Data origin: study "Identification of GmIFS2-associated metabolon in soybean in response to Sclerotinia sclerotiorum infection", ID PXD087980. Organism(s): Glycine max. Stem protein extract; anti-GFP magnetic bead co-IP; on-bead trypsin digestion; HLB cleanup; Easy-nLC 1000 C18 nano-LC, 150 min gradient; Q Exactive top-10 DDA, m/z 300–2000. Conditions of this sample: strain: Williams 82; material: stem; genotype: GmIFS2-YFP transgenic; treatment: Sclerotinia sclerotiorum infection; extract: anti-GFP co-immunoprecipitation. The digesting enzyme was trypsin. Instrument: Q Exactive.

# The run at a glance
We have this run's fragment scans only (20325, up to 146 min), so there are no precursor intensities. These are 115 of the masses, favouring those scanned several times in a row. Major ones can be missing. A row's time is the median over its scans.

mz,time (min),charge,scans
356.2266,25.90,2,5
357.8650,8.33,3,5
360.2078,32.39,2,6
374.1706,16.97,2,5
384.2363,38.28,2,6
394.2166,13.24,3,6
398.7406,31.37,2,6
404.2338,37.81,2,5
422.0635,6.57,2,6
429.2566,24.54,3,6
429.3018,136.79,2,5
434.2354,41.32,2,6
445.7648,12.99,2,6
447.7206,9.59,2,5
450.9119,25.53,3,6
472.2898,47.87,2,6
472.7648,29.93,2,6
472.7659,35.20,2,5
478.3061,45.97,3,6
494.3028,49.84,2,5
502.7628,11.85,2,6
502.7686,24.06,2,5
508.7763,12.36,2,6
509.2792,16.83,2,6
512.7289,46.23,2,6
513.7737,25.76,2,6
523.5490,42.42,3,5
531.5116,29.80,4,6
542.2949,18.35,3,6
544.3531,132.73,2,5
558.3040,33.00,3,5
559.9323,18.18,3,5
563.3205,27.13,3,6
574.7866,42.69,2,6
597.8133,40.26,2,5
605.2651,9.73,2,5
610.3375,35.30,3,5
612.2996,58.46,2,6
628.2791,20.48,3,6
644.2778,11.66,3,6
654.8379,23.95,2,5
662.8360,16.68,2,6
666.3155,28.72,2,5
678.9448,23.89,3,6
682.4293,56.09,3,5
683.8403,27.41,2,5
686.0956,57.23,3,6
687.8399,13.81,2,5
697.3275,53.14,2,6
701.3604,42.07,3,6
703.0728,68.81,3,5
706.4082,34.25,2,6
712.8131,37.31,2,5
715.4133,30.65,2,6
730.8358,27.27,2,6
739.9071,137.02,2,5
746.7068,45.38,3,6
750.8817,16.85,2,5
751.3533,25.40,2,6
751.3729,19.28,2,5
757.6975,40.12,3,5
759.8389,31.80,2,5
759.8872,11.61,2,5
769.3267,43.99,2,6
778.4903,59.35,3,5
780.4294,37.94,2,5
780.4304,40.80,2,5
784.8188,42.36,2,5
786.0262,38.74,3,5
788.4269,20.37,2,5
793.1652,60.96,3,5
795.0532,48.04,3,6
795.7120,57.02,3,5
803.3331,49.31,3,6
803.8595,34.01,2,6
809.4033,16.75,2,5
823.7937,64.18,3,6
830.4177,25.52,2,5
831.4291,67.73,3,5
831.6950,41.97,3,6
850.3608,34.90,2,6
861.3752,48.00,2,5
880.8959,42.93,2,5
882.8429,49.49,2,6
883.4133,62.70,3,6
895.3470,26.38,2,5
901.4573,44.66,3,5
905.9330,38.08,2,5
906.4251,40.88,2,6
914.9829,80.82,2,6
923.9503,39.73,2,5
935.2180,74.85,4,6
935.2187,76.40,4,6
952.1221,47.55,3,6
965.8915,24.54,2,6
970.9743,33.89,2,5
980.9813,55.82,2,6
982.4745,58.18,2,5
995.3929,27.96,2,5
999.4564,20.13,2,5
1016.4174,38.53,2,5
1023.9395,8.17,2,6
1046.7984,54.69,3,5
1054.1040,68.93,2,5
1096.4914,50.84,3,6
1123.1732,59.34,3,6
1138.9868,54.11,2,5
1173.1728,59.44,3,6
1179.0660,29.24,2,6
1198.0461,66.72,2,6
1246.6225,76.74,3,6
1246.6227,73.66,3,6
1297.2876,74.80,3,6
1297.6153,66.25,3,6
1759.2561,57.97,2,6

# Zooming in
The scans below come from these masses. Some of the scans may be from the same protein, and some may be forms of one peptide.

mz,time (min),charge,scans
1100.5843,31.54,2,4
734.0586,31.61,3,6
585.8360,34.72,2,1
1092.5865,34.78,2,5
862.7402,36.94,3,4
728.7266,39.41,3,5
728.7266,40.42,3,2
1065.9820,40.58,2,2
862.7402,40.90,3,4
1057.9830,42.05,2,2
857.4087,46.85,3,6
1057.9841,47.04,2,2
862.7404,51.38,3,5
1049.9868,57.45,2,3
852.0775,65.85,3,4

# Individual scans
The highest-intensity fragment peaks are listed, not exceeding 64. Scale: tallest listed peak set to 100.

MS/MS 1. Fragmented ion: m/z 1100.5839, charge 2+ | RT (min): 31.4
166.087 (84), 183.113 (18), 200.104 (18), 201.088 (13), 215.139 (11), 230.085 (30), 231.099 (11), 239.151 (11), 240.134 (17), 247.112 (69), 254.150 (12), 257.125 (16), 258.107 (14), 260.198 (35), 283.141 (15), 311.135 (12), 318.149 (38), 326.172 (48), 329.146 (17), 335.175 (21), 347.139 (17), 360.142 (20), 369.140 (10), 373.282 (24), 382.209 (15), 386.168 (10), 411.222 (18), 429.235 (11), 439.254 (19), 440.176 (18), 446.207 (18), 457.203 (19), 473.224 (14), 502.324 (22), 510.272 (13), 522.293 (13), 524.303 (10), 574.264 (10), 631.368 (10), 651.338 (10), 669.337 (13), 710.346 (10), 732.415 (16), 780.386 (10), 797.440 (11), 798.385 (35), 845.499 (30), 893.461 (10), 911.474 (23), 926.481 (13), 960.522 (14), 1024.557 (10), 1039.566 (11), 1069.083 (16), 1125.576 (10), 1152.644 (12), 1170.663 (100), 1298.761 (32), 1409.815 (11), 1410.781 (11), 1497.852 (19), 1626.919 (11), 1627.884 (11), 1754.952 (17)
Annotation: y2 +LK = 260.198, y3 +L = 373.282, y4 +E = 502.324, y5 +E = 631.368, y6 +T = 732.415, y7 +L = 845.499, y8 +D = 960.522, y10 +PL = 1170.663, y11 +K = 1298.761, y13 +AQ = 1497.852, y16 +GAE = 1754.952, b2 +VM(ox) = 247.112, b3 +A = 318.149, b4 +Q = 446.207, b6 +GA = 574.264, y10-H2O = 1152.644, b2-CH4SO = 183.113, b3-CH4SO = 254.150, b4-CH4SO = 382.209, b6-CH4SO = 510.272, b8-CH4SO = 710.346, b13-H2O++ = 669.337, int AQG = 257.125, int GAE = 258.107, int EAQ-H2O = 311.135, int PLD = 326.172, int EAQ = 329.146, int M(ox)AQ = 347.139, int TEE = 360.142, int QGAE = 386.168, int PLDL = 439.254, int LTEE = 473.224
Candidates:
- VM(ox)AQGAEAQKPLDLTEELLK [99%]

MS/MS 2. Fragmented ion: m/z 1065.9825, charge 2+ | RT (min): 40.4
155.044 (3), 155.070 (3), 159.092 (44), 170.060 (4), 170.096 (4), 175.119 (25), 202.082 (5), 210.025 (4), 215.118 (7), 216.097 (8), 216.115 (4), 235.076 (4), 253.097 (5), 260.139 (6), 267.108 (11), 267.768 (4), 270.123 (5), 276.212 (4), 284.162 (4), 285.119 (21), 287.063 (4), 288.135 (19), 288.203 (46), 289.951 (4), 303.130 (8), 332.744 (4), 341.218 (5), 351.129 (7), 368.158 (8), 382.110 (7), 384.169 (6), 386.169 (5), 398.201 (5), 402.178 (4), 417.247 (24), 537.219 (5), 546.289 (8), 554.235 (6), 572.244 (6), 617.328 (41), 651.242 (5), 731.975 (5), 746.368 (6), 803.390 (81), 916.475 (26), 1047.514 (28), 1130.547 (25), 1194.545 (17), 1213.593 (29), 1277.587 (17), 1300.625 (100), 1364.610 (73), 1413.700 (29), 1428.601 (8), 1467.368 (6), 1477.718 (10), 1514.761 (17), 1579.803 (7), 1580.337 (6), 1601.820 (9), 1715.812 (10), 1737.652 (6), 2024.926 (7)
Annotation: y1 +R = 175.119, y2 +I = 288.203, y3 +E = 417.247, y4 +E = 546.289, y5 +A = 617.328, y6 +E = 746.368, y7 +G = 803.390, y8 +L = 916.475, y9 +M = 1047.514, y10 +M(ox) = 1194.545, b2 +WT = 288.135, b3 +N = 402.178, y10-CH4SO = 1130.547, y11-CH4SO = 1277.587, b2-H2O = 270.123, b3-H2O = 384.169, b5-H2O = 572.244, a2 = 260.139, int NS = 202.082, int TN = 216.097, int SM(ox) = 235.076, int TNS-H2O = 285.119, int TNS = 303.130, int SM(ox)M(ox) = 382.110, immonium W = 159.092
Candidates:
- WTNSTISM(ox)M(ox)MLGEAEEIR [98%]

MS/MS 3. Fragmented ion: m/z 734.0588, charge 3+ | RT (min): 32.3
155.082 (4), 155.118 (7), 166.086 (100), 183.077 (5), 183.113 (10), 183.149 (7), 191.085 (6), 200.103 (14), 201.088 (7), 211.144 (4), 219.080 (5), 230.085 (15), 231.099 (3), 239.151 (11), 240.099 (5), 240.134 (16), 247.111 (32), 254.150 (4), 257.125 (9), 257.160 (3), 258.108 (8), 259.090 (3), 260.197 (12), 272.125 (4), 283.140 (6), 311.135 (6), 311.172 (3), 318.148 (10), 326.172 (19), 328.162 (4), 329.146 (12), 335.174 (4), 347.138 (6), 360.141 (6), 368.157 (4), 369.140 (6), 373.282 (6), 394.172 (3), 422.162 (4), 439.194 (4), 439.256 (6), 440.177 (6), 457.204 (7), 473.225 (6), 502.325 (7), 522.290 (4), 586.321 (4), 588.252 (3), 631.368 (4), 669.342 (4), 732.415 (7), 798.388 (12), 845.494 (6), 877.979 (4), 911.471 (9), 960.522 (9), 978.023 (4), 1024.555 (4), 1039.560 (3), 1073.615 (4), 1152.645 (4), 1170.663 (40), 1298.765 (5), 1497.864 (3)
The same neutral mass as scan 1, in a different charge state. Recurring here: scan 1's y4, y5, y6, y7, y8, y10, y11 and y13.
Annotation: y2 +LK = 260.197, y3 +L = 373.282, y4 +E = 502.325, y5 +E = 631.368, y6 +T = 732.415, y7 +L = 845.494, y8 +D = 960.522, y9 +L = 1073.615, y10 +P = 1170.663, y11 +K = 1298.765, y13 +AQ = 1497.864, y16++ +GAE = 877.979, b2 +VM(ox) = 247.111, b3 +A = 318.148, y10-H2O = 1152.645, b2-CH4SO = 183.113, b3-CH4SO = 254.150, int GAE-H2O = 240.099, int AQG = 257.125, int GAE = 258.108, int AEA = 272.125, int EAQ-H2O = 311.135, int PLD = 326.172, int AQGA = 328.162, int EAQ = 329.146, int M(ox)AQ = 347.138, int TEE = 360.141, int PLDL = 439.256, int LTEE = 473.225, int PLDLTE = 669.342
Candidates:
- VM(ox)AQGAEAQKPLDLTEELLK [99%]

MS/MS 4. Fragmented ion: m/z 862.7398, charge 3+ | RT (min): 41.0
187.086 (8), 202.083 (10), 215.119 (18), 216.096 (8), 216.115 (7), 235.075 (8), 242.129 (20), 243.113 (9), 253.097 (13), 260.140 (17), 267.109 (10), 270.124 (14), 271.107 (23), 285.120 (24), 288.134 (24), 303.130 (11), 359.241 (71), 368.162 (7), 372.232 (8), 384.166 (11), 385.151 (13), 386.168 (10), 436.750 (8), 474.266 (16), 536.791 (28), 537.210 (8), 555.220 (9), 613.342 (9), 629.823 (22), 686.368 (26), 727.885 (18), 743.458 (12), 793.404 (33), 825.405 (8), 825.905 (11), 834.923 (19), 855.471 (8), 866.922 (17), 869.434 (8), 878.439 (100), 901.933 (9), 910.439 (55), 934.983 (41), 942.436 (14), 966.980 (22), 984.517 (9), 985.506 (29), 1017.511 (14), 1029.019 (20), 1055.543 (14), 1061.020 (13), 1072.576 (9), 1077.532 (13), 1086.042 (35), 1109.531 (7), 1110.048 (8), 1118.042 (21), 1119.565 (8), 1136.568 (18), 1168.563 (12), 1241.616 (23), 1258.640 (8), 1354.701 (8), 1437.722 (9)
Compared with scan 2, the neutral mass is about 455.25 Da heavier. Shared peaks include that scan's b2. Moved by the same mass: that scan's y2 to 743.458 (y6 here), y5 to 1072.576 (y9 here), y7 to 1258.640 (y11 here).
Annotation: y3 +IAR = 359.241, y4 +D = 474.266, y6 +IR = 743.458, y6++ = 372.232, y7++ +E = 436.750, y9 +AE = 1072.576, y9++ = 536.791, y11 +GE = 1258.640, y11++ = 629.823, y12++ +L = 686.368, y14++ +M(ox)M = 825.405, y16++ +SM(ox) = 942.436, b2 +WT = 288.134, y5-NH3 = 613.342, y7-NH3 = 855.471, y8-NH3 = 984.517, y9-NH3 = 1055.543, y11-NH3 = 1241.616, y12-NH3 = 1354.701, y14-CH4SO++ = 793.404, y16-CH4SO++ = 910.439, b2-H2O = 270.124, b3-H2O = 384.166, b3-NH3 = 385.151, a2 = 260.140, int TNS-H2O = 285.120, int TNS = 303.130, y14++ 13C = 825.905
Candidates:
- WTNSTISM(ox)M(ox)MLGEAEEIRDIAR [55%]
- WTNSTISM(ox)MM(ox)LGEAEEIRDIAR [30%]
The fragments leave the site open.

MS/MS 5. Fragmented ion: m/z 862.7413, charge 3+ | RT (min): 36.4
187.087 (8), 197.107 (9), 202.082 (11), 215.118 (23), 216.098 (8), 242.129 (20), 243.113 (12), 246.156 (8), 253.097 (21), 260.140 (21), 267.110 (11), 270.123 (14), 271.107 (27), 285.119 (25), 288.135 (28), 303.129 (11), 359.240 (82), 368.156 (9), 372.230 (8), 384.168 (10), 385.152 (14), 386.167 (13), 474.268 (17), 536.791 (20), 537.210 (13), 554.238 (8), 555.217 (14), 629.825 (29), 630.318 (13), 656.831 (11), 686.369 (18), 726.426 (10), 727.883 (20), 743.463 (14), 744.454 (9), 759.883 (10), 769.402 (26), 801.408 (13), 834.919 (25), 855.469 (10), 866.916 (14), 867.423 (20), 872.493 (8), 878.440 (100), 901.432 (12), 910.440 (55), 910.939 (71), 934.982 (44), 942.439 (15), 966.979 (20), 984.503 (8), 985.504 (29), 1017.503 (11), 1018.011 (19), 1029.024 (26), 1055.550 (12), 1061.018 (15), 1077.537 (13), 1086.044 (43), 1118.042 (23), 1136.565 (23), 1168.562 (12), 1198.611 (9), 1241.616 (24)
Annotation: y2 +AR = 246.156, y3 +I = 359.240, y4 +D = 474.268, y6++ +IR = 372.230, y7 +E = 872.493, y9++ +AE = 536.791, y11++ +GE = 629.825, y12++ +L = 686.369, y13++ +M(ox) = 759.883, y16++ +SM(ox)M = 942.439, b2 +WT = 288.135, y6-NH3 = 726.426, y7-NH3 = 855.469, y8-NH3 = 984.503, y9-NH3 = 1055.550, y11-NH3 = 1241.616, y13-CH4SO++ = 727.883, y16-CH4SO++ = 910.440, b2-H2O = 270.123, b3-H2O = 384.168, b3-NH3 = 385.152, a2 = 260.140, int TNS-H2O = 285.119, int TNS = 303.129, y16-CH4SO++ 13C = 910.939
Candidates:
- WTNSTISM(ox)MM(ox)LGEAEEIRDIAR [55%]
- WTNSTISMM(ox)M(ox)LGEAEEIRDIAR [35%]
- WTNSTISM(ox)M(ox)MLGEAEEIRDIAR [5%]
The fragments leave the site open.

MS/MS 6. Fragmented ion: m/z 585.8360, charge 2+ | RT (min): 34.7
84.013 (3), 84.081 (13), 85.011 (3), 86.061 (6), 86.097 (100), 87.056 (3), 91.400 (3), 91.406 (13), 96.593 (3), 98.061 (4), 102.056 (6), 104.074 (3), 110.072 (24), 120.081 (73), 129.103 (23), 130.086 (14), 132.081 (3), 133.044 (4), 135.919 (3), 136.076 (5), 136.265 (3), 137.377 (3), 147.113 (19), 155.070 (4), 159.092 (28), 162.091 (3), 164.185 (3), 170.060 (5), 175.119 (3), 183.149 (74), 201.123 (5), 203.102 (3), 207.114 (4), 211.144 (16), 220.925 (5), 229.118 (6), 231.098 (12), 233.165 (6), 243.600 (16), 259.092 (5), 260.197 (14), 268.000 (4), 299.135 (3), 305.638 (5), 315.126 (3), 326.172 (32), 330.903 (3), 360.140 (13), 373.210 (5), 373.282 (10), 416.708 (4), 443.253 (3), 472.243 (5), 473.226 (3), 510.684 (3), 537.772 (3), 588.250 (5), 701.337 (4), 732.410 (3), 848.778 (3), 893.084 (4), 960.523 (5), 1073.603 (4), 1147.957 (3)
Compared with scan 1, this peptide measures about 1029.50 Da lighter. Recurring here: that scan's y2, y3, y6 and y8.
Annotation: y1 +K = 147.113, y2 +L = 260.197, y3 +L = 373.282, y6 +TEE = 732.410, y8 +DL = 960.523, y9 +L = 1073.603, b2 +PL = 211.144, b3 +D = 326.172, y1-H2O = 129.103, y1-NH3 = 130.086, a2 = 183.149, int LD-CO = 201.123, int TE-CO = 203.102, int LD = 229.118, int TE = 231.098, int EE = 259.092, int TEE = 360.140, int LDLT = 443.253, int LTEE = 473.226, immonium K-NH3 = 84.081, immonium L/I = 86.097, immonium E = 102.056
Candidates:
- PLDLTEELLK [99%]

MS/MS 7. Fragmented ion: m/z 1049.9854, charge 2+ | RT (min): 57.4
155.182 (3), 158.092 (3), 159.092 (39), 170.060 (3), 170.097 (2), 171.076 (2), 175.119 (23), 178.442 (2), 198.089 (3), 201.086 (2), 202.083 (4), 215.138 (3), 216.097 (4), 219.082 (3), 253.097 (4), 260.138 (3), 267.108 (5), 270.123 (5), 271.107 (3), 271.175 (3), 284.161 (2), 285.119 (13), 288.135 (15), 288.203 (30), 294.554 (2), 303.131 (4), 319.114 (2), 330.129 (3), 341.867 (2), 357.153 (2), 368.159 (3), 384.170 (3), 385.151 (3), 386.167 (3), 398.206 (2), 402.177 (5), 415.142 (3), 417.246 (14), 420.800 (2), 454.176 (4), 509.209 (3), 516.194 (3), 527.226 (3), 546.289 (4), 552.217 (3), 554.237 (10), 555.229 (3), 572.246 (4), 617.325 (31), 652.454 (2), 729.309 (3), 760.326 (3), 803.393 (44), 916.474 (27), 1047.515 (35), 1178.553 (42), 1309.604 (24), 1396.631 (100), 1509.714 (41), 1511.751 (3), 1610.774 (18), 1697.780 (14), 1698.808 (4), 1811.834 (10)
Relative to scan 2, this peptide measures about 31.99 Da lighter. The peaks in common include that scan's y1, y2, y3, y4, y5, y7, y8 and y9.
Annotation: y1 +R = 175.119, y2 +I = 288.203, y3 +E = 417.246, y4 +E = 546.289, y5 +A = 617.325, y7 +GE = 803.393, y8 +L = 916.474, y9 +M = 1047.515, y10 +M = 1178.553, y11 +M = 1309.604, y12 +S = 1396.631, y13 +I = 1509.714, y15 +ST = 1697.780, y16 +N = 1811.834, b2 +WT = 288.135, b3 +N = 402.177, y1-NH3 = 158.092, y2-NH3 = 271.175, b2-H2O = 270.123, b3-H2O = 384.170, b3-NH3 = 385.151, b5-H2O = 572.246, a2 = 260.138, int TN-H2O = 198.089, int EA = 201.086, int NS = 202.083, int TI = 215.138, int TN = 216.097, int SM = 219.082, int TNS-H2O = 285.119, int TNS = 303.131, int EAE = 330.129, immonium W = 159.092
Candidates:
- WTNSTISMMMLGEAEEIR [99%]

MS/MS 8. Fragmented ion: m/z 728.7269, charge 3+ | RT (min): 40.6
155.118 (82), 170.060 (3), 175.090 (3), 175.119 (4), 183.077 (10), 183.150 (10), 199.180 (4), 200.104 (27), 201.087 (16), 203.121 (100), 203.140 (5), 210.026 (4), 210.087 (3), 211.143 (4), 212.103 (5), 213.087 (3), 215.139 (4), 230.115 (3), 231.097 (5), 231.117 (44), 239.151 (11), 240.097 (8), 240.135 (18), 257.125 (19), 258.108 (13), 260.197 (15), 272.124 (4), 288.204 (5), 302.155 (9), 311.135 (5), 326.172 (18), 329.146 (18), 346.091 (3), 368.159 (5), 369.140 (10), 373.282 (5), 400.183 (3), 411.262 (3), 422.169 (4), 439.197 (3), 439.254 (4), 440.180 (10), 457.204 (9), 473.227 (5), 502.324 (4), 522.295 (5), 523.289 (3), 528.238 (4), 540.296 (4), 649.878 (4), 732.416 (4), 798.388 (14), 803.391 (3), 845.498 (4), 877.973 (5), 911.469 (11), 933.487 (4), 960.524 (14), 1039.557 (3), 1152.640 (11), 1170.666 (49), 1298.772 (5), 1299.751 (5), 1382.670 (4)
Against scan 1, the neutral mass is about 15.99 Da lighter. Shared peaks include scan 1's y2, y3, y4, y6, y7, y8, y10 and y11. Moved by the same mass: scan 1's b2 to 231.117, b3 to 302.155.
Annotation: y2 +LK = 260.197, y3 +L = 373.282, y4 +E = 502.324, y6 +TE = 732.416, y7 +L = 845.498, y8 +D = 960.524, y10 +PL = 1170.666, y11 +K = 1298.772, y11++ = 649.878, y16++ = 877.973, b2 +VM = 231.117, b3 +A = 302.155, y10-H2O = 1152.640, y17-NH3++ = 933.487, a2 = 203.121, int GAE-H2O = 240.097, int AQG = 257.125, int GAE = 258.108, int AEA = 272.124, int EAQ-H2O = 311.135, int PLD = 326.172, int EAQ = 329.146, int AEAQ = 400.183, int PLDL = 439.254, int LTEE = 473.227
Candidates:
- VMAQGAEAQKPLDLTEELLK [99%]

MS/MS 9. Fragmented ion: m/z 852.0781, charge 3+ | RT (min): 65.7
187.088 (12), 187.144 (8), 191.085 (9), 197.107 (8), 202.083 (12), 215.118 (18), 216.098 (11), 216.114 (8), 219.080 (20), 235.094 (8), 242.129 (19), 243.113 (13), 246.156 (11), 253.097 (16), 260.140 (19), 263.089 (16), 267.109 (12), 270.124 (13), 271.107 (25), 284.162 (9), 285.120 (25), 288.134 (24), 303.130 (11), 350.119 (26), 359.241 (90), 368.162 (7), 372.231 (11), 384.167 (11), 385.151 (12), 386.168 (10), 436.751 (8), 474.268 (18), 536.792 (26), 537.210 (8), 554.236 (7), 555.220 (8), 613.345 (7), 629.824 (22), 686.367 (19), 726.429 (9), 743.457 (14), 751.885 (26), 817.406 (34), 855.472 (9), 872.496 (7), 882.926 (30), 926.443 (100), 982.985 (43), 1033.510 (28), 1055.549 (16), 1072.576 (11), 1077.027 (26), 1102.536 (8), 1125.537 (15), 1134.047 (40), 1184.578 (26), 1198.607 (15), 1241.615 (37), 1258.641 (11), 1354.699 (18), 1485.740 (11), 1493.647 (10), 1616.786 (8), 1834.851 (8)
Relative to scan 7, the neutral mass is about 455.26 Da heavier. Recurring here: that scan's b2. Shifted by that mass: that scan's y2 to 743.457 (y6 here), y3 to 872.496 (y7 here), y5 to 1072.576 (y9 here), y7 to 1258.641 (y11 here).
Annotation: y2 +AR = 246.156, y3 +I = 359.241, y4 +D = 474.268, y6 +IR = 743.457, y6++ = 372.231, y7 +E = 872.496, y7++ = 436.751, y9 +AE = 1072.576, y9++ = 536.792, y11 +GE = 1258.641, y11++ = 629.824, y12++ +L = 686.367, y13++ +M = 751.885, y14++ +M = 817.406, y15++ +M = 882.926, y16++ +S = 926.443, y17++ +I = 982.985, y18++ +T = 1033.510, y19++ +S = 1077.027, y20++ +N = 1134.047, y21++ +T = 1184.578, b2 +WT = 288.134, y5-NH3 = 613.345, y6-NH3 = 726.429, y7-NH3 = 855.472, y9-NH3 = 1055.549, y11-NH3 = 1241.615, y12-NH3 = 1354.699, y13-NH3 = 1485.740, y14-NH3 = 1616.786, y16-NH3 = 1834.851, y20-NH3++ = 1125.537, b2-H2O = 270.124, b3-H2O = 384.167, b3-NH3 = 385.151, a2 = 260.140, int SM-CO = 191.085, int NS = 202.083, int TN = 216.098, int SM = 219.080, int MM-CO = 235.094, int MM = 263.089, int TNS-H2O = 285.120, int TNS = 303.130, int SMM = 350.119
Candidates:
- WTNSTISMMMLGEAEEIRDIAR [99%]

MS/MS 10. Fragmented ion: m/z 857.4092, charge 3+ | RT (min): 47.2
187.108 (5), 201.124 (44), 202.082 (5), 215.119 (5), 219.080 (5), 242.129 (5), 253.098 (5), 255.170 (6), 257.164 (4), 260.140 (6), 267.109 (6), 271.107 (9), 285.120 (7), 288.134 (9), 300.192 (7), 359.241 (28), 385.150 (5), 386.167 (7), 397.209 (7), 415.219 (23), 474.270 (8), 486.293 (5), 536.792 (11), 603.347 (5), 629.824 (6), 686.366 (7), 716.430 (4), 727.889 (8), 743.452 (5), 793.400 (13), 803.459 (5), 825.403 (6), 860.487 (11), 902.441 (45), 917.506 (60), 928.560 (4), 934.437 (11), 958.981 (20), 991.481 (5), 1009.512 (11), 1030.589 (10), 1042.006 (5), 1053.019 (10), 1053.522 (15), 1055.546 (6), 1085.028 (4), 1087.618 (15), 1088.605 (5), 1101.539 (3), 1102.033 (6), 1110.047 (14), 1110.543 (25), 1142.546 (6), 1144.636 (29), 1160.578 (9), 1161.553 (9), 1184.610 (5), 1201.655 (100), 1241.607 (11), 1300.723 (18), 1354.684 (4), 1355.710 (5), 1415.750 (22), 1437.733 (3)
Annotation: y3 +IAR = 359.241, y4 +D = 474.270, y6 +IR = 743.452, y9++ +AEE = 536.792, y11++ +GE = 629.824, y12++ +L = 686.366, y14++ +M(ox)M = 825.403, y16++ +SM = 934.437, y19++ +STI = 1085.028, b2 +WT = 288.134, y9-NH3 = 1055.546, y11-NH3 = 1241.607, y14-CH4SO++ = 793.400, y16-CH4SO++ = 902.441, y19-CH4SO++ = 1053.019, b3-NH3 = 385.150, a2 = 260.140, y19-CH4SO++ 13C = 1053.522
Candidates:
- WTNSTISMM(ox)MLGEAEEIRDIAR [45%]
- WTNSTISMMM(ox)LGEAEEIRDIAR [35%]
- WTNSTISM(ox)MMLGEAEEIRDIAR [5%]
The fragments leave the site open.
Further peaks fit a co-eluting peptide: SLVDVGGGIGGSLSEIVR, 2+, precursor 857.97. Ions: b2 = 201.124, b3 = 300.192, b4 = 415.219, y5 = 603.347, y6 = 716.430, y7 = 803.459, y8 = 860.487, y9 = 917.506, y10 = 1030.589, y11 = 1087.618, y12 = 1144.636, y13 = 1201.655, y14 = 1300.723, y15 = 1415.750

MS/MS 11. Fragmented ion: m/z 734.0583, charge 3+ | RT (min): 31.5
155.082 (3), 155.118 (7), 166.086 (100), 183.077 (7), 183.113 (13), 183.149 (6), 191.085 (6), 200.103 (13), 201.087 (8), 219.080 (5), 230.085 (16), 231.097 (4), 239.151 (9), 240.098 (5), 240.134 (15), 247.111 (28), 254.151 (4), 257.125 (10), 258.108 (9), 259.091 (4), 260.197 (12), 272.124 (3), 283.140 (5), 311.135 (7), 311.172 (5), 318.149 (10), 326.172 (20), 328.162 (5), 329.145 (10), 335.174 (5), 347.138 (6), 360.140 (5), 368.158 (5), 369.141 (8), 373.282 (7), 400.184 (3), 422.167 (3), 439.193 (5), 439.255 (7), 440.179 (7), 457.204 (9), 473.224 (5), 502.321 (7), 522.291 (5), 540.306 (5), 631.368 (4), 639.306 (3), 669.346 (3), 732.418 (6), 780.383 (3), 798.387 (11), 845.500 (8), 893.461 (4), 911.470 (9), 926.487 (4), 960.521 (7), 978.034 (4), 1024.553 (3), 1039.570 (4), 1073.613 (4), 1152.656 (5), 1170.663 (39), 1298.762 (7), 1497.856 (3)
The same neutral mass as scan 1, in a different charge state and at about the same time. Shared peaks include scan 1's y4, y5, y6, y7, y8, y10, y11 and y13.
Annotation: y2 +LK = 260.197, y3 +L = 373.282, y4 +E = 502.321, y5 +E = 631.368, y6 +T = 732.418, y7 +L = 845.500, y8 +D = 960.521, y9 +L = 1073.613, y10 +P = 1170.663, y11 +K = 1298.762, y13 +AQ = 1497.856, b2 +VM(ox) = 247.111, b3 +A = 318.149, y10-H2O = 1152.656, b2-CH4SO = 183.113, b3-CH4SO = 254.151, int GAE-H2O = 240.098, int AQG = 257.125, int GAE = 258.108, int AEA = 272.124, int EAQ-H2O = 311.135, int PLD = 326.172, int AQGA = 328.162, int EAQ = 329.145, int M(ox)AQ = 347.138, int TEE = 360.140, int AEAQ = 400.184, int PLDL = 439.255, int LTEE = 473.224, int PLDLT = 540.306, int PLDLTE = 669.346
Candidates:
- VM(ox)AQGAEAQKPLDLTEELLK [99%]

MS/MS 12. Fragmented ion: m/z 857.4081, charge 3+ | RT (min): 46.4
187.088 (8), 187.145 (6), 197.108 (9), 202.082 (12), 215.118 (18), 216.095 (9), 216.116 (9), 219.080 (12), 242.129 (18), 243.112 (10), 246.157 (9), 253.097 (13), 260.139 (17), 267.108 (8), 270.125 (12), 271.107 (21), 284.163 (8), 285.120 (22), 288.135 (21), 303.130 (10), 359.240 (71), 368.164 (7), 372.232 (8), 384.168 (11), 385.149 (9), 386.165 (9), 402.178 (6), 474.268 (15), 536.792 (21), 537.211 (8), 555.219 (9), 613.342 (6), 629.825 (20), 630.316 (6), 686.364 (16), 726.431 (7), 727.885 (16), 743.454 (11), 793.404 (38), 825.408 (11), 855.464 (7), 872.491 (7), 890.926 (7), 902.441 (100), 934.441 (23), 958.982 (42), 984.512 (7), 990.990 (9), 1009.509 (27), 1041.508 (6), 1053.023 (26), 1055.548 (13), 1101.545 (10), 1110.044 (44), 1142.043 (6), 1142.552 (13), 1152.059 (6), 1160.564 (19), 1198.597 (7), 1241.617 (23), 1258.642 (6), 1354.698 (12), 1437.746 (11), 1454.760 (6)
Compared with scan 9, this peptide measures about 15.99 Da heavier. Shared peaks include scan 9's y4, y6, y6++, y7, y9++, y11, y11++ and y12++. Moved by the same mass, divided by the ion's charge: scan 9's y14++ to 825.408, y15++ to 890.926, y16++ to 934.441, y17++ to 990.990, y18++ to 1041.508.
Annotation: y2 +AR = 246.157, y3 +I = 359.240, y4 +D = 474.268, y6 +IR = 743.454, y6++ = 372.232, y7 +E = 872.491, y9++ +AE = 536.792, y11 +GE = 1258.642, y11++ = 629.825, y12++ +L = 686.364, y14++ +M(ox)M = 825.408, y15++ +M = 890.926, y16++ +S = 934.441, y17++ +I = 990.990, y18++ +T = 1041.508, y20++ +NS = 1142.043, b2 +WT = 288.135, b3 +N = 402.178, y5-NH3 = 613.342, y6-NH3 = 726.431, y7-NH3 = 855.464, y8-NH3 = 984.512, y9-NH3 = 1055.548, y11-NH3 = 1241.617, y12-NH3 = 1354.698, y14-CH4SO++ = 793.404, y16-CH4SO++ = 902.441, y17-CH4SO++ = 958.982, y18-CH4SO++ = 1009.509, y20-CH4SO++ = 1110.044, b2-H2O = 270.125, b3-H2O = 384.168, b3-NH3 = 385.149, a2 = 260.139, int TNS-H2O = 285.120, int TNS = 303.130, y20++ 13C = 1142.552
Candidates:
- WTNSTISMM(ox)MLGEAEEIRDIAR [60%]
- WTNSTISMMM(ox)LGEAEEIRDIAR [30%]
- WTNSTISM(ox)MMLGEAEEIRDIAR [10%]
The fragments leave the site open.

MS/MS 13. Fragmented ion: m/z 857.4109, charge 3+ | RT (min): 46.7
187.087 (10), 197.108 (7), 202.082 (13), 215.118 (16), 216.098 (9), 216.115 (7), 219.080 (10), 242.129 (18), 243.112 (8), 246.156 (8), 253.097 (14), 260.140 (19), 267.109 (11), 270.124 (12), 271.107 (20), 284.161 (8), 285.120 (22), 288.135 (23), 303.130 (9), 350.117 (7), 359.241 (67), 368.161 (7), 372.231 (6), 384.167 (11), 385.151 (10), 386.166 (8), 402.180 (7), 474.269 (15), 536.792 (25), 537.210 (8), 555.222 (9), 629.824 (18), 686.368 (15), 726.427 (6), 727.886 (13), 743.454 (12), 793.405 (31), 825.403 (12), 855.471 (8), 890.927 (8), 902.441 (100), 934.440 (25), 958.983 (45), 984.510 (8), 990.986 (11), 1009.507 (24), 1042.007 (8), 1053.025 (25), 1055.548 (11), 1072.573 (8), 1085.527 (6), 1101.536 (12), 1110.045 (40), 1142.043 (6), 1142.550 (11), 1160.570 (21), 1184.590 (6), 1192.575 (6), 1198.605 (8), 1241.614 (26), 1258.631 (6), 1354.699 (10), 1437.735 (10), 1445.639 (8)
Relative to scan 9, this peptide measures about 16.00 Da heavier. The peaks in common include scan 9's y4, y6, y6++, y9, y9++, y11, y11++ and y12++. Shifted by that mass, divided by the ion's charge: scan 9's y14++ to 825.403, y15++ to 890.927, y16++ to 934.440, y17++ to 990.986, y20++ to 1142.043.
Annotation: y2 +AR = 246.156, y3 +I = 359.241, y4 +D = 474.269, y6 +IR = 743.454, y6++ = 372.231, y9 +AEE = 1072.573, y9++ = 536.792, y11 +GE = 1258.631, y11++ = 629.824, y12++ +L = 686.368, y14++ +M(ox)M = 825.403, y15++ +M = 890.927, y16++ +S = 934.440, y17++ +I = 990.986, y20++ +NST = 1142.043, y21++ +T = 1192.575, b2 +WT = 288.135, b3 +N = 402.180, y6-NH3 = 726.427, y7-NH3 = 855.471, y8-NH3 = 984.510, y9-NH3 = 1055.548, y10-NH3 = 1184.590, y11-NH3 = 1241.614, y12-NH3 = 1354.699, y14-CH4SO++ = 793.405, y16-CH4SO++ = 902.441, y17-CH4SO++ = 958.983, y20-CH4SO++ = 1110.045, y21-CH4SO++ = 1160.570, b2-H2O = 270.124, b3-H2O = 384.167, b3-NH3 = 385.151, a2 = 260.140, int NS = 202.082, int TN = 216.098, int SM = 219.080, int TNS-H2O = 285.120, int TNS = 303.130, y20++ 13C = 1142.550
Candidates:
- WTNSTISMM(ox)MLGEAEEIRDIAR [60%]
- WTNSTISMMM(ox)LGEAEEIRDIAR [30%]
- WTNSTISM(ox)MMLGEAEEIRDIAR [5%]
The fragments leave the site open.

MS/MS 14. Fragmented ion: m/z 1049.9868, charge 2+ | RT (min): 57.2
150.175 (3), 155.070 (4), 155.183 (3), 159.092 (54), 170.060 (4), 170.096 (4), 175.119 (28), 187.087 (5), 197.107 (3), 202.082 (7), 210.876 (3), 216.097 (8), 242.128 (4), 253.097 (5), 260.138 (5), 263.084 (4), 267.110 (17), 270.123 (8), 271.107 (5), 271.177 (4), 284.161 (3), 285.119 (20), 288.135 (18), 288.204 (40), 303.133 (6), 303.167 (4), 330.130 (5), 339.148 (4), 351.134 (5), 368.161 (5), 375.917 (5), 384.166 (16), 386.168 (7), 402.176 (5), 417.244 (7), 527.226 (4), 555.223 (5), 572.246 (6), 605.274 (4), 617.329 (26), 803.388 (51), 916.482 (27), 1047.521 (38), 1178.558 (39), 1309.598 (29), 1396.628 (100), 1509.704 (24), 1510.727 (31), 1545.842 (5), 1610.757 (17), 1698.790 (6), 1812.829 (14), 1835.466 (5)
The same precursor as scan 7 and at about the same time. Shared peaks include scan 7's y5, y7, y8, y9, y10, y11, y12 and y13.
Annotation: y1 +R = 175.119, y2 +I = 288.204, y3 +E = 417.244, y5 +AE = 617.329, y7 +GE = 803.388, y8 +L = 916.482, y9 +M = 1047.521, y10 +M = 1178.558, y11 +M = 1309.598, y12 +S = 1396.628, y13 +I = 1509.704, y14 +T = 1610.757, b2 +WT = 288.135, b3 +N = 402.176, y2-NH3 = 271.177, b2-H2O = 270.123, b3-H2O = 384.166, b5-H2O = 572.246, a2 = 260.138, int NS = 202.082, int TN = 216.097, int TNS-H2O = 285.119, int TNS = 303.133, int EAE = 330.130, immonium W = 159.092
Candidates:
- WTNSTISMMMLGEAEEIR [99%]

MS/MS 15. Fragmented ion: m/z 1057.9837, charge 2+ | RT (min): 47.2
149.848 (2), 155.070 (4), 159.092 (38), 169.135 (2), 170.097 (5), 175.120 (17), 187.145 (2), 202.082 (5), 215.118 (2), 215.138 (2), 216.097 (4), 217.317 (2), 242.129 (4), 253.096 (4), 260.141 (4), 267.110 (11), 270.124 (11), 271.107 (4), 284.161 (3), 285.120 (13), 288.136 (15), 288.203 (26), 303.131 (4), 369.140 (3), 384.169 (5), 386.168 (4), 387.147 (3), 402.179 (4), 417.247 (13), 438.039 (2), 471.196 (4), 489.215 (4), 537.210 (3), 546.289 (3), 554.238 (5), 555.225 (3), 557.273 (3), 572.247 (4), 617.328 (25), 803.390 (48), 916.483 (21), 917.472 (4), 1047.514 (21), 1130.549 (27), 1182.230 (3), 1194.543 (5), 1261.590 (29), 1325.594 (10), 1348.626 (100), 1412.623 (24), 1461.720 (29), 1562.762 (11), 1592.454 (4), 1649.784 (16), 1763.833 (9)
Against scan 2, the neutral mass is about 16.00 Da lighter. Shared peaks include scan 2's y2, y3, y4, y5, y7, y8, y9 and y10.
Annotation: y1 +R = 175.120, y2 +I = 288.203, y3 +E = 417.247, y4 +E = 546.289, y5 +A = 617.328, y7 +GE = 803.390, y8 +L = 916.483, y9 +M = 1047.514, y10 +M(ox) = 1194.543, y11 +M = 1325.594, y12 +S = 1412.623, b2 +WT = 288.136, b3 +N = 402.179, b4 +S = 489.215, y10-CH4SO = 1130.549, y11-CH4SO = 1261.590, y12-CH4SO = 1348.626, y13-CH4SO = 1461.720, y14-CH4SO = 1562.762, y15-CH4SO = 1649.784, y16-CH4SO = 1763.833, b2-H2O = 270.124, b3-H2O = 384.169, b4-H2O = 471.196, b5-H2O = 572.247, a2 = 260.141, int TI-CO = 187.145, int NS = 202.082, int TI = 215.138, int TN = 216.097, int TNS-H2O = 285.120, int TNS = 303.131, immonium W = 159.092
Candidates:
- WTNSTISMM(ox)MLGEAEEIR [90%]
- WTNSTISM(ox)MMLGEAEEIR [5%]
The fragments leave the site open.

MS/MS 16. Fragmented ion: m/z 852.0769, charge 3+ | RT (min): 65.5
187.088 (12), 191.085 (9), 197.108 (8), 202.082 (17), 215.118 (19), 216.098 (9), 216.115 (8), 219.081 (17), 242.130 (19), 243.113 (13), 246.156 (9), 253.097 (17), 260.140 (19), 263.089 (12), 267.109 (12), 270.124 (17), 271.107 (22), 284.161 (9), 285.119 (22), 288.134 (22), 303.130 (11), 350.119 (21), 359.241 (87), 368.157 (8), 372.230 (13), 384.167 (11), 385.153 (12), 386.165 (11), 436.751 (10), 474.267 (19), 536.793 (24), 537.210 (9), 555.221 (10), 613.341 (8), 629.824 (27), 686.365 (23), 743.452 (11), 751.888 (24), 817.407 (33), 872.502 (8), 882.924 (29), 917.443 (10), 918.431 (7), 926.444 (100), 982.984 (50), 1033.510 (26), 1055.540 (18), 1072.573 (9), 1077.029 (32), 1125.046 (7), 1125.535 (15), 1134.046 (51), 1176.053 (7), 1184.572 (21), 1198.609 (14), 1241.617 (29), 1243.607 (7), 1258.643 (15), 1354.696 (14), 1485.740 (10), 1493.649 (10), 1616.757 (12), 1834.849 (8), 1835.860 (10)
The same precursor as scan 9 and at about the same time. Shared peaks include scan 9's y14++, y15++, y16++, y17++, y18++, y19++, y20++ and y21++.
Annotation: y2 +AR = 246.156, y3 +I = 359.241, y4 +D = 474.267, y6 +IR = 743.452, y6++ = 372.230, y7 +E = 872.502, y7++ = 436.751, y9 +AE = 1072.573, y9++ = 536.793, y11 +GE = 1258.643, y11++ = 629.824, y12++ +L = 686.365, y13++ +M = 751.888, y14++ +M = 817.407, y15++ +M = 882.924, y16++ +S = 926.444, y17++ +I = 982.984, y18++ +T = 1033.510, y19++ +S = 1077.029, y20++ +N = 1134.046, y21++ +T = 1184.572, b2 +WT = 288.134, y5-NH3 = 613.341, y9-NH3 = 1055.540, y11-NH3 = 1241.617, y12-NH3 = 1354.696, y13-NH3 = 1485.740, y16-NH3 = 1834.849, y16-H2O++ = 917.443, y20-H2O++ = 1125.046, y20-NH3++ = 1125.535, y21-NH3++ = 1176.053, b2-H2O = 270.124, b3-H2O = 384.167, b3-NH3 = 385.153, a2 = 260.140, int SM-CO = 191.085, int NS = 202.082, int TN = 216.098, int SM = 219.081, int MM = 263.089, int TNS-H2O = 285.119, int TNS = 303.130, int SMM = 350.119, y16-NH3 13C = 1835.860
Candidates:
- WTNSTISMMMLGEAEEIRDIAR [99%]

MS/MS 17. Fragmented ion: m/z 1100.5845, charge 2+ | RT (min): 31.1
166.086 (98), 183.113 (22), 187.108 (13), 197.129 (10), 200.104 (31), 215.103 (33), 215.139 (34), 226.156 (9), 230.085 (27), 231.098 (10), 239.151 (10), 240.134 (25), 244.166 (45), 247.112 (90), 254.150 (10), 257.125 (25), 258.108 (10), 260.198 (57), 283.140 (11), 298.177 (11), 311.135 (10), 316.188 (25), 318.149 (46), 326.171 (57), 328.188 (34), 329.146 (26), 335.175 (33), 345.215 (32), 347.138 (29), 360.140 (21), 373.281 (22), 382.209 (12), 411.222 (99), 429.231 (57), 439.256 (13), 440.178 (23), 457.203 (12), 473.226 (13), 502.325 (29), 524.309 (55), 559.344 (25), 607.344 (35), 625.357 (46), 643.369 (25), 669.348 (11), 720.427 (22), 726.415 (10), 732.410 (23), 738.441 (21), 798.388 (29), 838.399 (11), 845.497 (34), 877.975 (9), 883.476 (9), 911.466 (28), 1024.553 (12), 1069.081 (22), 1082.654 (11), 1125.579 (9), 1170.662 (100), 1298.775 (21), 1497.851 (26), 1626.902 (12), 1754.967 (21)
The same neutral mass as scan 3, at another charge. Recurring here: that scan's y3, y4, y6, y7, y10, y11, y13 and y16++.
Annotation: y2 +LK = 260.198, y3 +L = 373.281, y4 +E = 502.325, y6 +TE = 732.410, y7 +L = 845.497, y10 +PLD = 1170.662, y11 +K = 1298.775, y13 +AQ = 1497.851, y14 +E = 1626.902, y16 +GA = 1754.967, y16++ = 877.975, b2 +VM(ox) = 247.112, b3 +A = 318.149, b2-CH4SO = 183.113, b3-CH4SO = 254.150, b4-CH4SO = 382.209, int AQG = 257.125, int GAE = 258.108, int EAQ-H2O = 311.135, int PLD = 326.171, int EAQ = 329.146, int M(ox)AQ = 347.138, int TEE = 360.140, int PLDL = 439.256, int LTEE = 473.226, int PLDLTE = 669.348
Candidates:
- VM(ox)AQGAEAQKPLDLTEELLK [99%]

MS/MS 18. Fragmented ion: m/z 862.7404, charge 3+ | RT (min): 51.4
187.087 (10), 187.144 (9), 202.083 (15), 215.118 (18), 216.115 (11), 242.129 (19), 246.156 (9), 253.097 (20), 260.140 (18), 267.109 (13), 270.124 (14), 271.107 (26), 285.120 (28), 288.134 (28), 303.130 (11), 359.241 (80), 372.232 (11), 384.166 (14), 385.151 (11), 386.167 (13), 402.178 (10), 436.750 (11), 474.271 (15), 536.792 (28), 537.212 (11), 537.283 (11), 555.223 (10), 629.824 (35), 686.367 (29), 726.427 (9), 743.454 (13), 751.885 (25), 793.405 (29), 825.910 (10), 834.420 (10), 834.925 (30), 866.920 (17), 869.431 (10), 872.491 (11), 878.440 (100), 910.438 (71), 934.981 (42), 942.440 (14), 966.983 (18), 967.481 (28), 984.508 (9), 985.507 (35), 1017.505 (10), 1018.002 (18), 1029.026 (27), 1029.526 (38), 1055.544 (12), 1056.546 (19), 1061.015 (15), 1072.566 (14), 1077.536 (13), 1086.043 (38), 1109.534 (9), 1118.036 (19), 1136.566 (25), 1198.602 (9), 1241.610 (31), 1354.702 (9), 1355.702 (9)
Relative to scan 9, this peptide measures about 31.99 Da heavier. The peaks in common include that scan's y6++, y7, y7++, y9, y9++, y11++, y12++ and y13++. Shifted by that mass, divided by the ion's charge: that scan's y16++ to 942.440.
Annotation: y2 +AR = 246.156, y3 +I = 359.241, y4 +D = 474.271, y6 +IR = 743.454, y6++ = 372.232, y7 +E = 872.491, y7++ = 436.750, y9 +AE = 1072.566, y9++ = 536.792, y11++ +GE = 629.824, y12++ +L = 686.367, y13++ +M = 751.885, y16++ +SM(ox)M(ox) = 942.440, b2 +WT = 288.134, b3 +N = 402.178, y6-NH3 = 726.427, y8-NH3 = 984.508, y9-NH3 = 1055.544, y11-NH3 = 1241.610, y12-NH3 = 1354.702, y16-CH4SO++ = 910.438, b2-H2O = 270.124, b3-H2O = 384.166, b3-NH3 = 385.151, a2 = 260.140, int TNS-H2O = 285.120, int TNS = 303.130, y12-NH3 13C = 1355.702
Candidates:
- WTNSTISM(ox)M(ox)MLGEAEEIRDIAR [90%]
- WTNSTISM(ox)MM(ox)LGEAEEIRDIAR [5%]
The fragments leave the site open.

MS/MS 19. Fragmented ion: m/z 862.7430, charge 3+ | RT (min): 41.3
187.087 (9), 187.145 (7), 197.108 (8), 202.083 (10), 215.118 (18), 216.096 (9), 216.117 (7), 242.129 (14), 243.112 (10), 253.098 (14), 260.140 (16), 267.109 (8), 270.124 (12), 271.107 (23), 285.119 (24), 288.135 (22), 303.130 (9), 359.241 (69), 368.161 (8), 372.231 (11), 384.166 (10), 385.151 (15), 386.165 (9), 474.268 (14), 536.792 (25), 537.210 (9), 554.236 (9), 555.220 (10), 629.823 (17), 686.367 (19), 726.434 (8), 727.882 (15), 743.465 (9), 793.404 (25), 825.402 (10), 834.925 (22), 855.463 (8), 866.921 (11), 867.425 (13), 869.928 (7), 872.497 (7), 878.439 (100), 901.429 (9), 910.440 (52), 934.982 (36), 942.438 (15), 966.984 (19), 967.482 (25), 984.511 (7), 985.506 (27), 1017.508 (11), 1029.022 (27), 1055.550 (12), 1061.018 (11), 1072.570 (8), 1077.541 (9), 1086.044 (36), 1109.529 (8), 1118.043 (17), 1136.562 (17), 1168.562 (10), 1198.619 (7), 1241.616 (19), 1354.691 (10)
The same precursor as scan 18, but 10 min earlier. Shared peaks include scan 18's y4, y6++, y7, y9, y9++, y11++, y12++ and y16++.
Annotation: y3 +IAR = 359.241, y4 +D = 474.268, y6++ +IR = 372.231, y7 +E = 872.497, y9 +AE = 1072.570, y9++ = 536.792, y11++ +GE = 629.823, y12++ +L = 686.367, y14++ +M(ox)M = 825.402, y16++ +SM(ox) = 942.438, b2 +WT = 288.135, y6-NH3 = 726.434, y7-NH3 = 855.463, y8-NH3 = 984.511, y9-NH3 = 1055.550, y11-NH3 = 1241.616, y12-NH3 = 1354.691, y14-CH4SO++ = 793.404, y16-CH4SO++ = 910.440, b2-H2O = 270.124, b3-H2O = 384.166, b3-NH3 = 385.151, a2 = 260.140, int TNS-H2O = 285.119, int TNS = 303.130
Candidates:
- WTNSTISM(ox)M(ox)MLGEAEEIRDIAR [55%]
- WTNSTISM(ox)MM(ox)LGEAEEIRDIAR [35%]
The fragments leave the site open.

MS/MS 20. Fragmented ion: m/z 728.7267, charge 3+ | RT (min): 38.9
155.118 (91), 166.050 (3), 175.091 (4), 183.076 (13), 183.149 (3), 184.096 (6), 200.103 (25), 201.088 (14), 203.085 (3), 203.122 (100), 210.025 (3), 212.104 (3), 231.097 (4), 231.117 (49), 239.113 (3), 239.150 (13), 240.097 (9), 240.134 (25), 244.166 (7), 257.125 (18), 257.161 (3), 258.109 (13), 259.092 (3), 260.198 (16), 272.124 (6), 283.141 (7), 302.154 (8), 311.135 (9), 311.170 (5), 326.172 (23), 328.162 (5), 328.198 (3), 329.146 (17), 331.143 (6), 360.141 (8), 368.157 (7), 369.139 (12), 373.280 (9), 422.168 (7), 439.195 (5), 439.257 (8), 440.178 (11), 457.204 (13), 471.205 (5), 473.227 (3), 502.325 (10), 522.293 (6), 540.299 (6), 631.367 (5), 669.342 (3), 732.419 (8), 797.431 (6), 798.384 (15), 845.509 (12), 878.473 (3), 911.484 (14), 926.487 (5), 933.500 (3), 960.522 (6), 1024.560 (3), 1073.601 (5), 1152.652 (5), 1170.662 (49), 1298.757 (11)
Same precursor as scan 8, but 2 min earlier. Shared peaks include scan 8's y2, y3, y4, y6, y7, y8, y10 and y11.
Annotation: y2 +LK = 260.198, y3 +L = 373.280, y4 +E = 502.325, y5 +E = 631.367, y6 +T = 732.419, y7 +L = 845.509, y8 +D = 960.522, y9 +L = 1073.601, y10 +P = 1170.662, y11 +K = 1298.757, b2 +VM = 231.117, b3 +A = 302.154, y10-H2O = 1152.652, y17-NH3++ = 933.500, a2 = 203.122, int GAE-H2O = 240.097, int AQG = 257.125, int GAE = 258.109, int AEA = 272.124, int EAQ-H2O = 311.135, int PLD = 326.172, int AQGA = 328.162, int AQK = 328.198, int EAQ = 329.146, int MAQ = 331.143, int TEE = 360.141, int PLDL = 439.257, int LTEE = 473.227, int PLDLTE = 669.342
Candidates:
- VMAQGAEAQKPLDLTEELLK [99%]

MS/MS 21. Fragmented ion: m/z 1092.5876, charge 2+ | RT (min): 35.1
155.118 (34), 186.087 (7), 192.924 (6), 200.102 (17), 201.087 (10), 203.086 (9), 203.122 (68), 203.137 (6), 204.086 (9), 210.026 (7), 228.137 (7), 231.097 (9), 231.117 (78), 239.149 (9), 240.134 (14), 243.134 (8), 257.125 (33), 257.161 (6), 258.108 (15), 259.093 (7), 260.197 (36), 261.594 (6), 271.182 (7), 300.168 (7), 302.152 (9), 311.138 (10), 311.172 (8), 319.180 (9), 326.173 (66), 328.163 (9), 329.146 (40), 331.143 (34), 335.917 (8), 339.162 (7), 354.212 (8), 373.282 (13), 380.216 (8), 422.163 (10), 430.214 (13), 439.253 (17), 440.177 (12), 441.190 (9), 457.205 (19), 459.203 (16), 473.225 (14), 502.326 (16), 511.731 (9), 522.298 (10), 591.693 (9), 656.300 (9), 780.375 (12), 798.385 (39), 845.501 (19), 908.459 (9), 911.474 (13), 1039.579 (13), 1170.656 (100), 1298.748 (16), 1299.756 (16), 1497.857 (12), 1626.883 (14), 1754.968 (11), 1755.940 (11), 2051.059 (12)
Same neutral mass as scan 8, at another charge, but 5 min earlier. Recurring here: scan 8's b2, b3, y2, y3, y4, y7, y10 and y11.
Annotation: y2 +LK = 260.197, y3 +L = 373.282, y4 +E = 502.326, y7 +LTE = 845.501, y10 +PLD = 1170.656, y11 +K = 1298.748, y13 +AQ = 1497.857, y14 +E = 1626.883, y16 +GA = 1754.968, b2 +VM = 231.117, b3 +A = 302.152, b4 +Q = 430.214, a2 = 203.122, int AQG = 257.125, int GAE = 258.108, int EAQ-H2O = 311.138, int PLD = 326.173, int AQGA = 328.163, int EAQ = 329.146, int MAQ = 331.143, int QKP = 354.212, int PLDL = 439.253, int LTEE = 473.225, y11 13C = 1299.756
Candidates:
- VMAQGAEAQKPLDLTEELLK [99%]

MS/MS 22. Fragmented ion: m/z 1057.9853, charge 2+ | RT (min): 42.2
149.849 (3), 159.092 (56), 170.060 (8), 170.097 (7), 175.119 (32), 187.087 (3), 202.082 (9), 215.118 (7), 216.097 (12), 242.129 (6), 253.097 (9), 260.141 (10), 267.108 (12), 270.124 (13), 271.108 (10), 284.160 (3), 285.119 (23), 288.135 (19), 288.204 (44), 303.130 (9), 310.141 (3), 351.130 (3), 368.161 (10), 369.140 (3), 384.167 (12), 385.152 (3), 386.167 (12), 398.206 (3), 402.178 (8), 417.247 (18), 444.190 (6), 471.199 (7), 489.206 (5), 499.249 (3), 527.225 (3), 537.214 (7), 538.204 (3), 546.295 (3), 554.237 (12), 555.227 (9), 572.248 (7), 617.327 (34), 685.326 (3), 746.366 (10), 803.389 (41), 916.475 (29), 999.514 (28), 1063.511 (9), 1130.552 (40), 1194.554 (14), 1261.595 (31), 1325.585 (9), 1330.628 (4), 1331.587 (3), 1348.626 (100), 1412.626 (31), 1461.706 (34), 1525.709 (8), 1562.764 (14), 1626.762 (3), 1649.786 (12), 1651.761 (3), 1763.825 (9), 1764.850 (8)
Same precursor as scan 15, but 5 min earlier. A modification may sit on another residue here, which would move the fragments between the two sites. The peaks in common include that scan's y3, y4, y5, y7, y8, y10, y11 and y12.
Annotation: y1 +R = 175.119, y2 +I = 288.204, y3 +E = 417.247, y4 +E = 546.295, y5 +A = 617.327, y6 +E = 746.366, y7 +G = 803.389, y8 +L = 916.475, y9 +M(ox) = 1063.511, y10 +M = 1194.554, y11 +M = 1325.585, y12 +S = 1412.626, y13 +I = 1525.709, y14 +T = 1626.762, b2 +WT = 288.135, b3 +N = 402.178, b4 +S = 489.206, y9-CH4SO = 999.514, y10-CH4SO = 1130.552, y11-CH4SO = 1261.595, y12-CH4SO = 1348.626, y13-CH4SO = 1461.706, y14-CH4SO = 1562.764, y15-CH4SO = 1649.786, y16-CH4SO = 1763.825, b2-H2O = 270.124, b3-H2O = 384.167, b3-NH3 = 385.152, b4-H2O = 471.199, b5-H2O = 572.248, b6-H2O = 685.326, a2 = 260.141, int NS = 202.082, int TN = 216.097, int TNS-H2O = 285.119, int TNS = 303.130, immonium W = 159.092
Candidates:
- WTNSTISMMM(ox)LGEAEEIR [95%]

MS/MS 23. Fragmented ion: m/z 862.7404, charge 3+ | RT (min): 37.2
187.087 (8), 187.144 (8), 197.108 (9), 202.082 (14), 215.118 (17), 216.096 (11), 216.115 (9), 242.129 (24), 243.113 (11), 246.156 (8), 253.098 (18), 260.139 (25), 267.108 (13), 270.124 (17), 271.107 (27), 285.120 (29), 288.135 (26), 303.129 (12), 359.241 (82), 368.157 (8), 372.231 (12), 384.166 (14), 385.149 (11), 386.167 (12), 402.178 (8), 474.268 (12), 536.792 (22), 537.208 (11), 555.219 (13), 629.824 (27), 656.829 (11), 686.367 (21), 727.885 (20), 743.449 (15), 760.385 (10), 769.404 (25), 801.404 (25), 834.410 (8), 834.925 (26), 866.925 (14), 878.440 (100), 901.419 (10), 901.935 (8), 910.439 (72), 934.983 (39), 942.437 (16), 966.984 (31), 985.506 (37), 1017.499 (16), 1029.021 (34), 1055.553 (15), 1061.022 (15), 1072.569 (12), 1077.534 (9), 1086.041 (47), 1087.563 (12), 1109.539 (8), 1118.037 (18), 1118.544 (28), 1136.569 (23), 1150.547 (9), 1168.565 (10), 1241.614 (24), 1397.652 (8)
Annotation: y2 +AR = 246.156, y3 +I = 359.241, y4 +D = 474.268, y6 +IR = 743.449, y6++ = 372.231, y9 +AEE = 1072.569, y9++ = 536.792, y11++ +GE = 629.824, y12++ +L = 686.367, y16++ = 942.437, b2 +WT = 288.135, b3 +N = 402.178, y9-NH3 = 1055.553, y11-NH3 = 1241.614, y16-CH4SO++ = 910.439, b2-H2O = 270.124, b3-H2O = 384.166, b3-NH3 = 385.149, a2 = 260.139, int TNS-H2O = 285.120, int TNS = 303.129
Candidates:
- WTNSTISM(ox)M(ox)MLGEAEEIRDIAR [45%]
- WTNSTISM(ox)MM(ox)LGEAEEIRDIAR [25%]
- WTNSTISMM(ox)M(ox)LGEAEEIRDIAR [20%]
The fragments leave the site open.

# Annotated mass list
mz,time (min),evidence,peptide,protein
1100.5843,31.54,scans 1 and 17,VM(ox)AQGAEAQKPLDLTEELLK,IFS2
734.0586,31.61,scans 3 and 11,VM(ox)AQGAEAQKPLDLTEELLK,IFS2
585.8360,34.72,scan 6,PLDLTEELLK,IFS2
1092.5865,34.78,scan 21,VMAQGAEAQKPLDLTEELLK,IFS2
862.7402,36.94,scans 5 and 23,WTNSTISM(ox)MM(ox)LGEAEEIRDIAR (site uncertain),IFS2
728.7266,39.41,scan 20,VMAQGAEAQKPLDLTEELLK,IFS2
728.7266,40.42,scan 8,VMAQGAEAQKPLDLTEELLK,IFS2
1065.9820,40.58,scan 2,WTNSTISM(ox)M(ox)MLGEAEEIR,IFS2
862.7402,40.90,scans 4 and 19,WTNSTISM(ox)M(ox)MLGEAEEIRDIAR (site uncertain),IFS2
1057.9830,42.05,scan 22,WTNSTISMMM(ox)LGEAEEIR,IFS2
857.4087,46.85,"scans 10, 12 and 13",WTNSTISMM(ox)MLGEAEEIRDIAR (site uncertain),IFS2
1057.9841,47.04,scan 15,WTNSTISMM(ox)MLGEAEEIR (site uncertain),IFS2
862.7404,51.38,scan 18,WTNSTISM(ox)M(ox)MLGEAEEIRDIAR (site uncertain),IFS2
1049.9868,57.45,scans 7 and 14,WTNSTISMMMLGEAEEIR,IFS2
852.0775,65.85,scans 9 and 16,WTNSTISMMMLGEAEEIRDIAR,IFS2

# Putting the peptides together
- Scans 1, 2, 3, 4, 5, 6, 7, 8, 9, 10, 11, 12, 13, 14, 15, 16, 17, 18, 19, 20, 21, 22 and 23: 4 peptides of 2-hydroxyisoflavanone synthase (IFS2, Q9SWR5). These scans cover residues 162-203 of its 521 residues.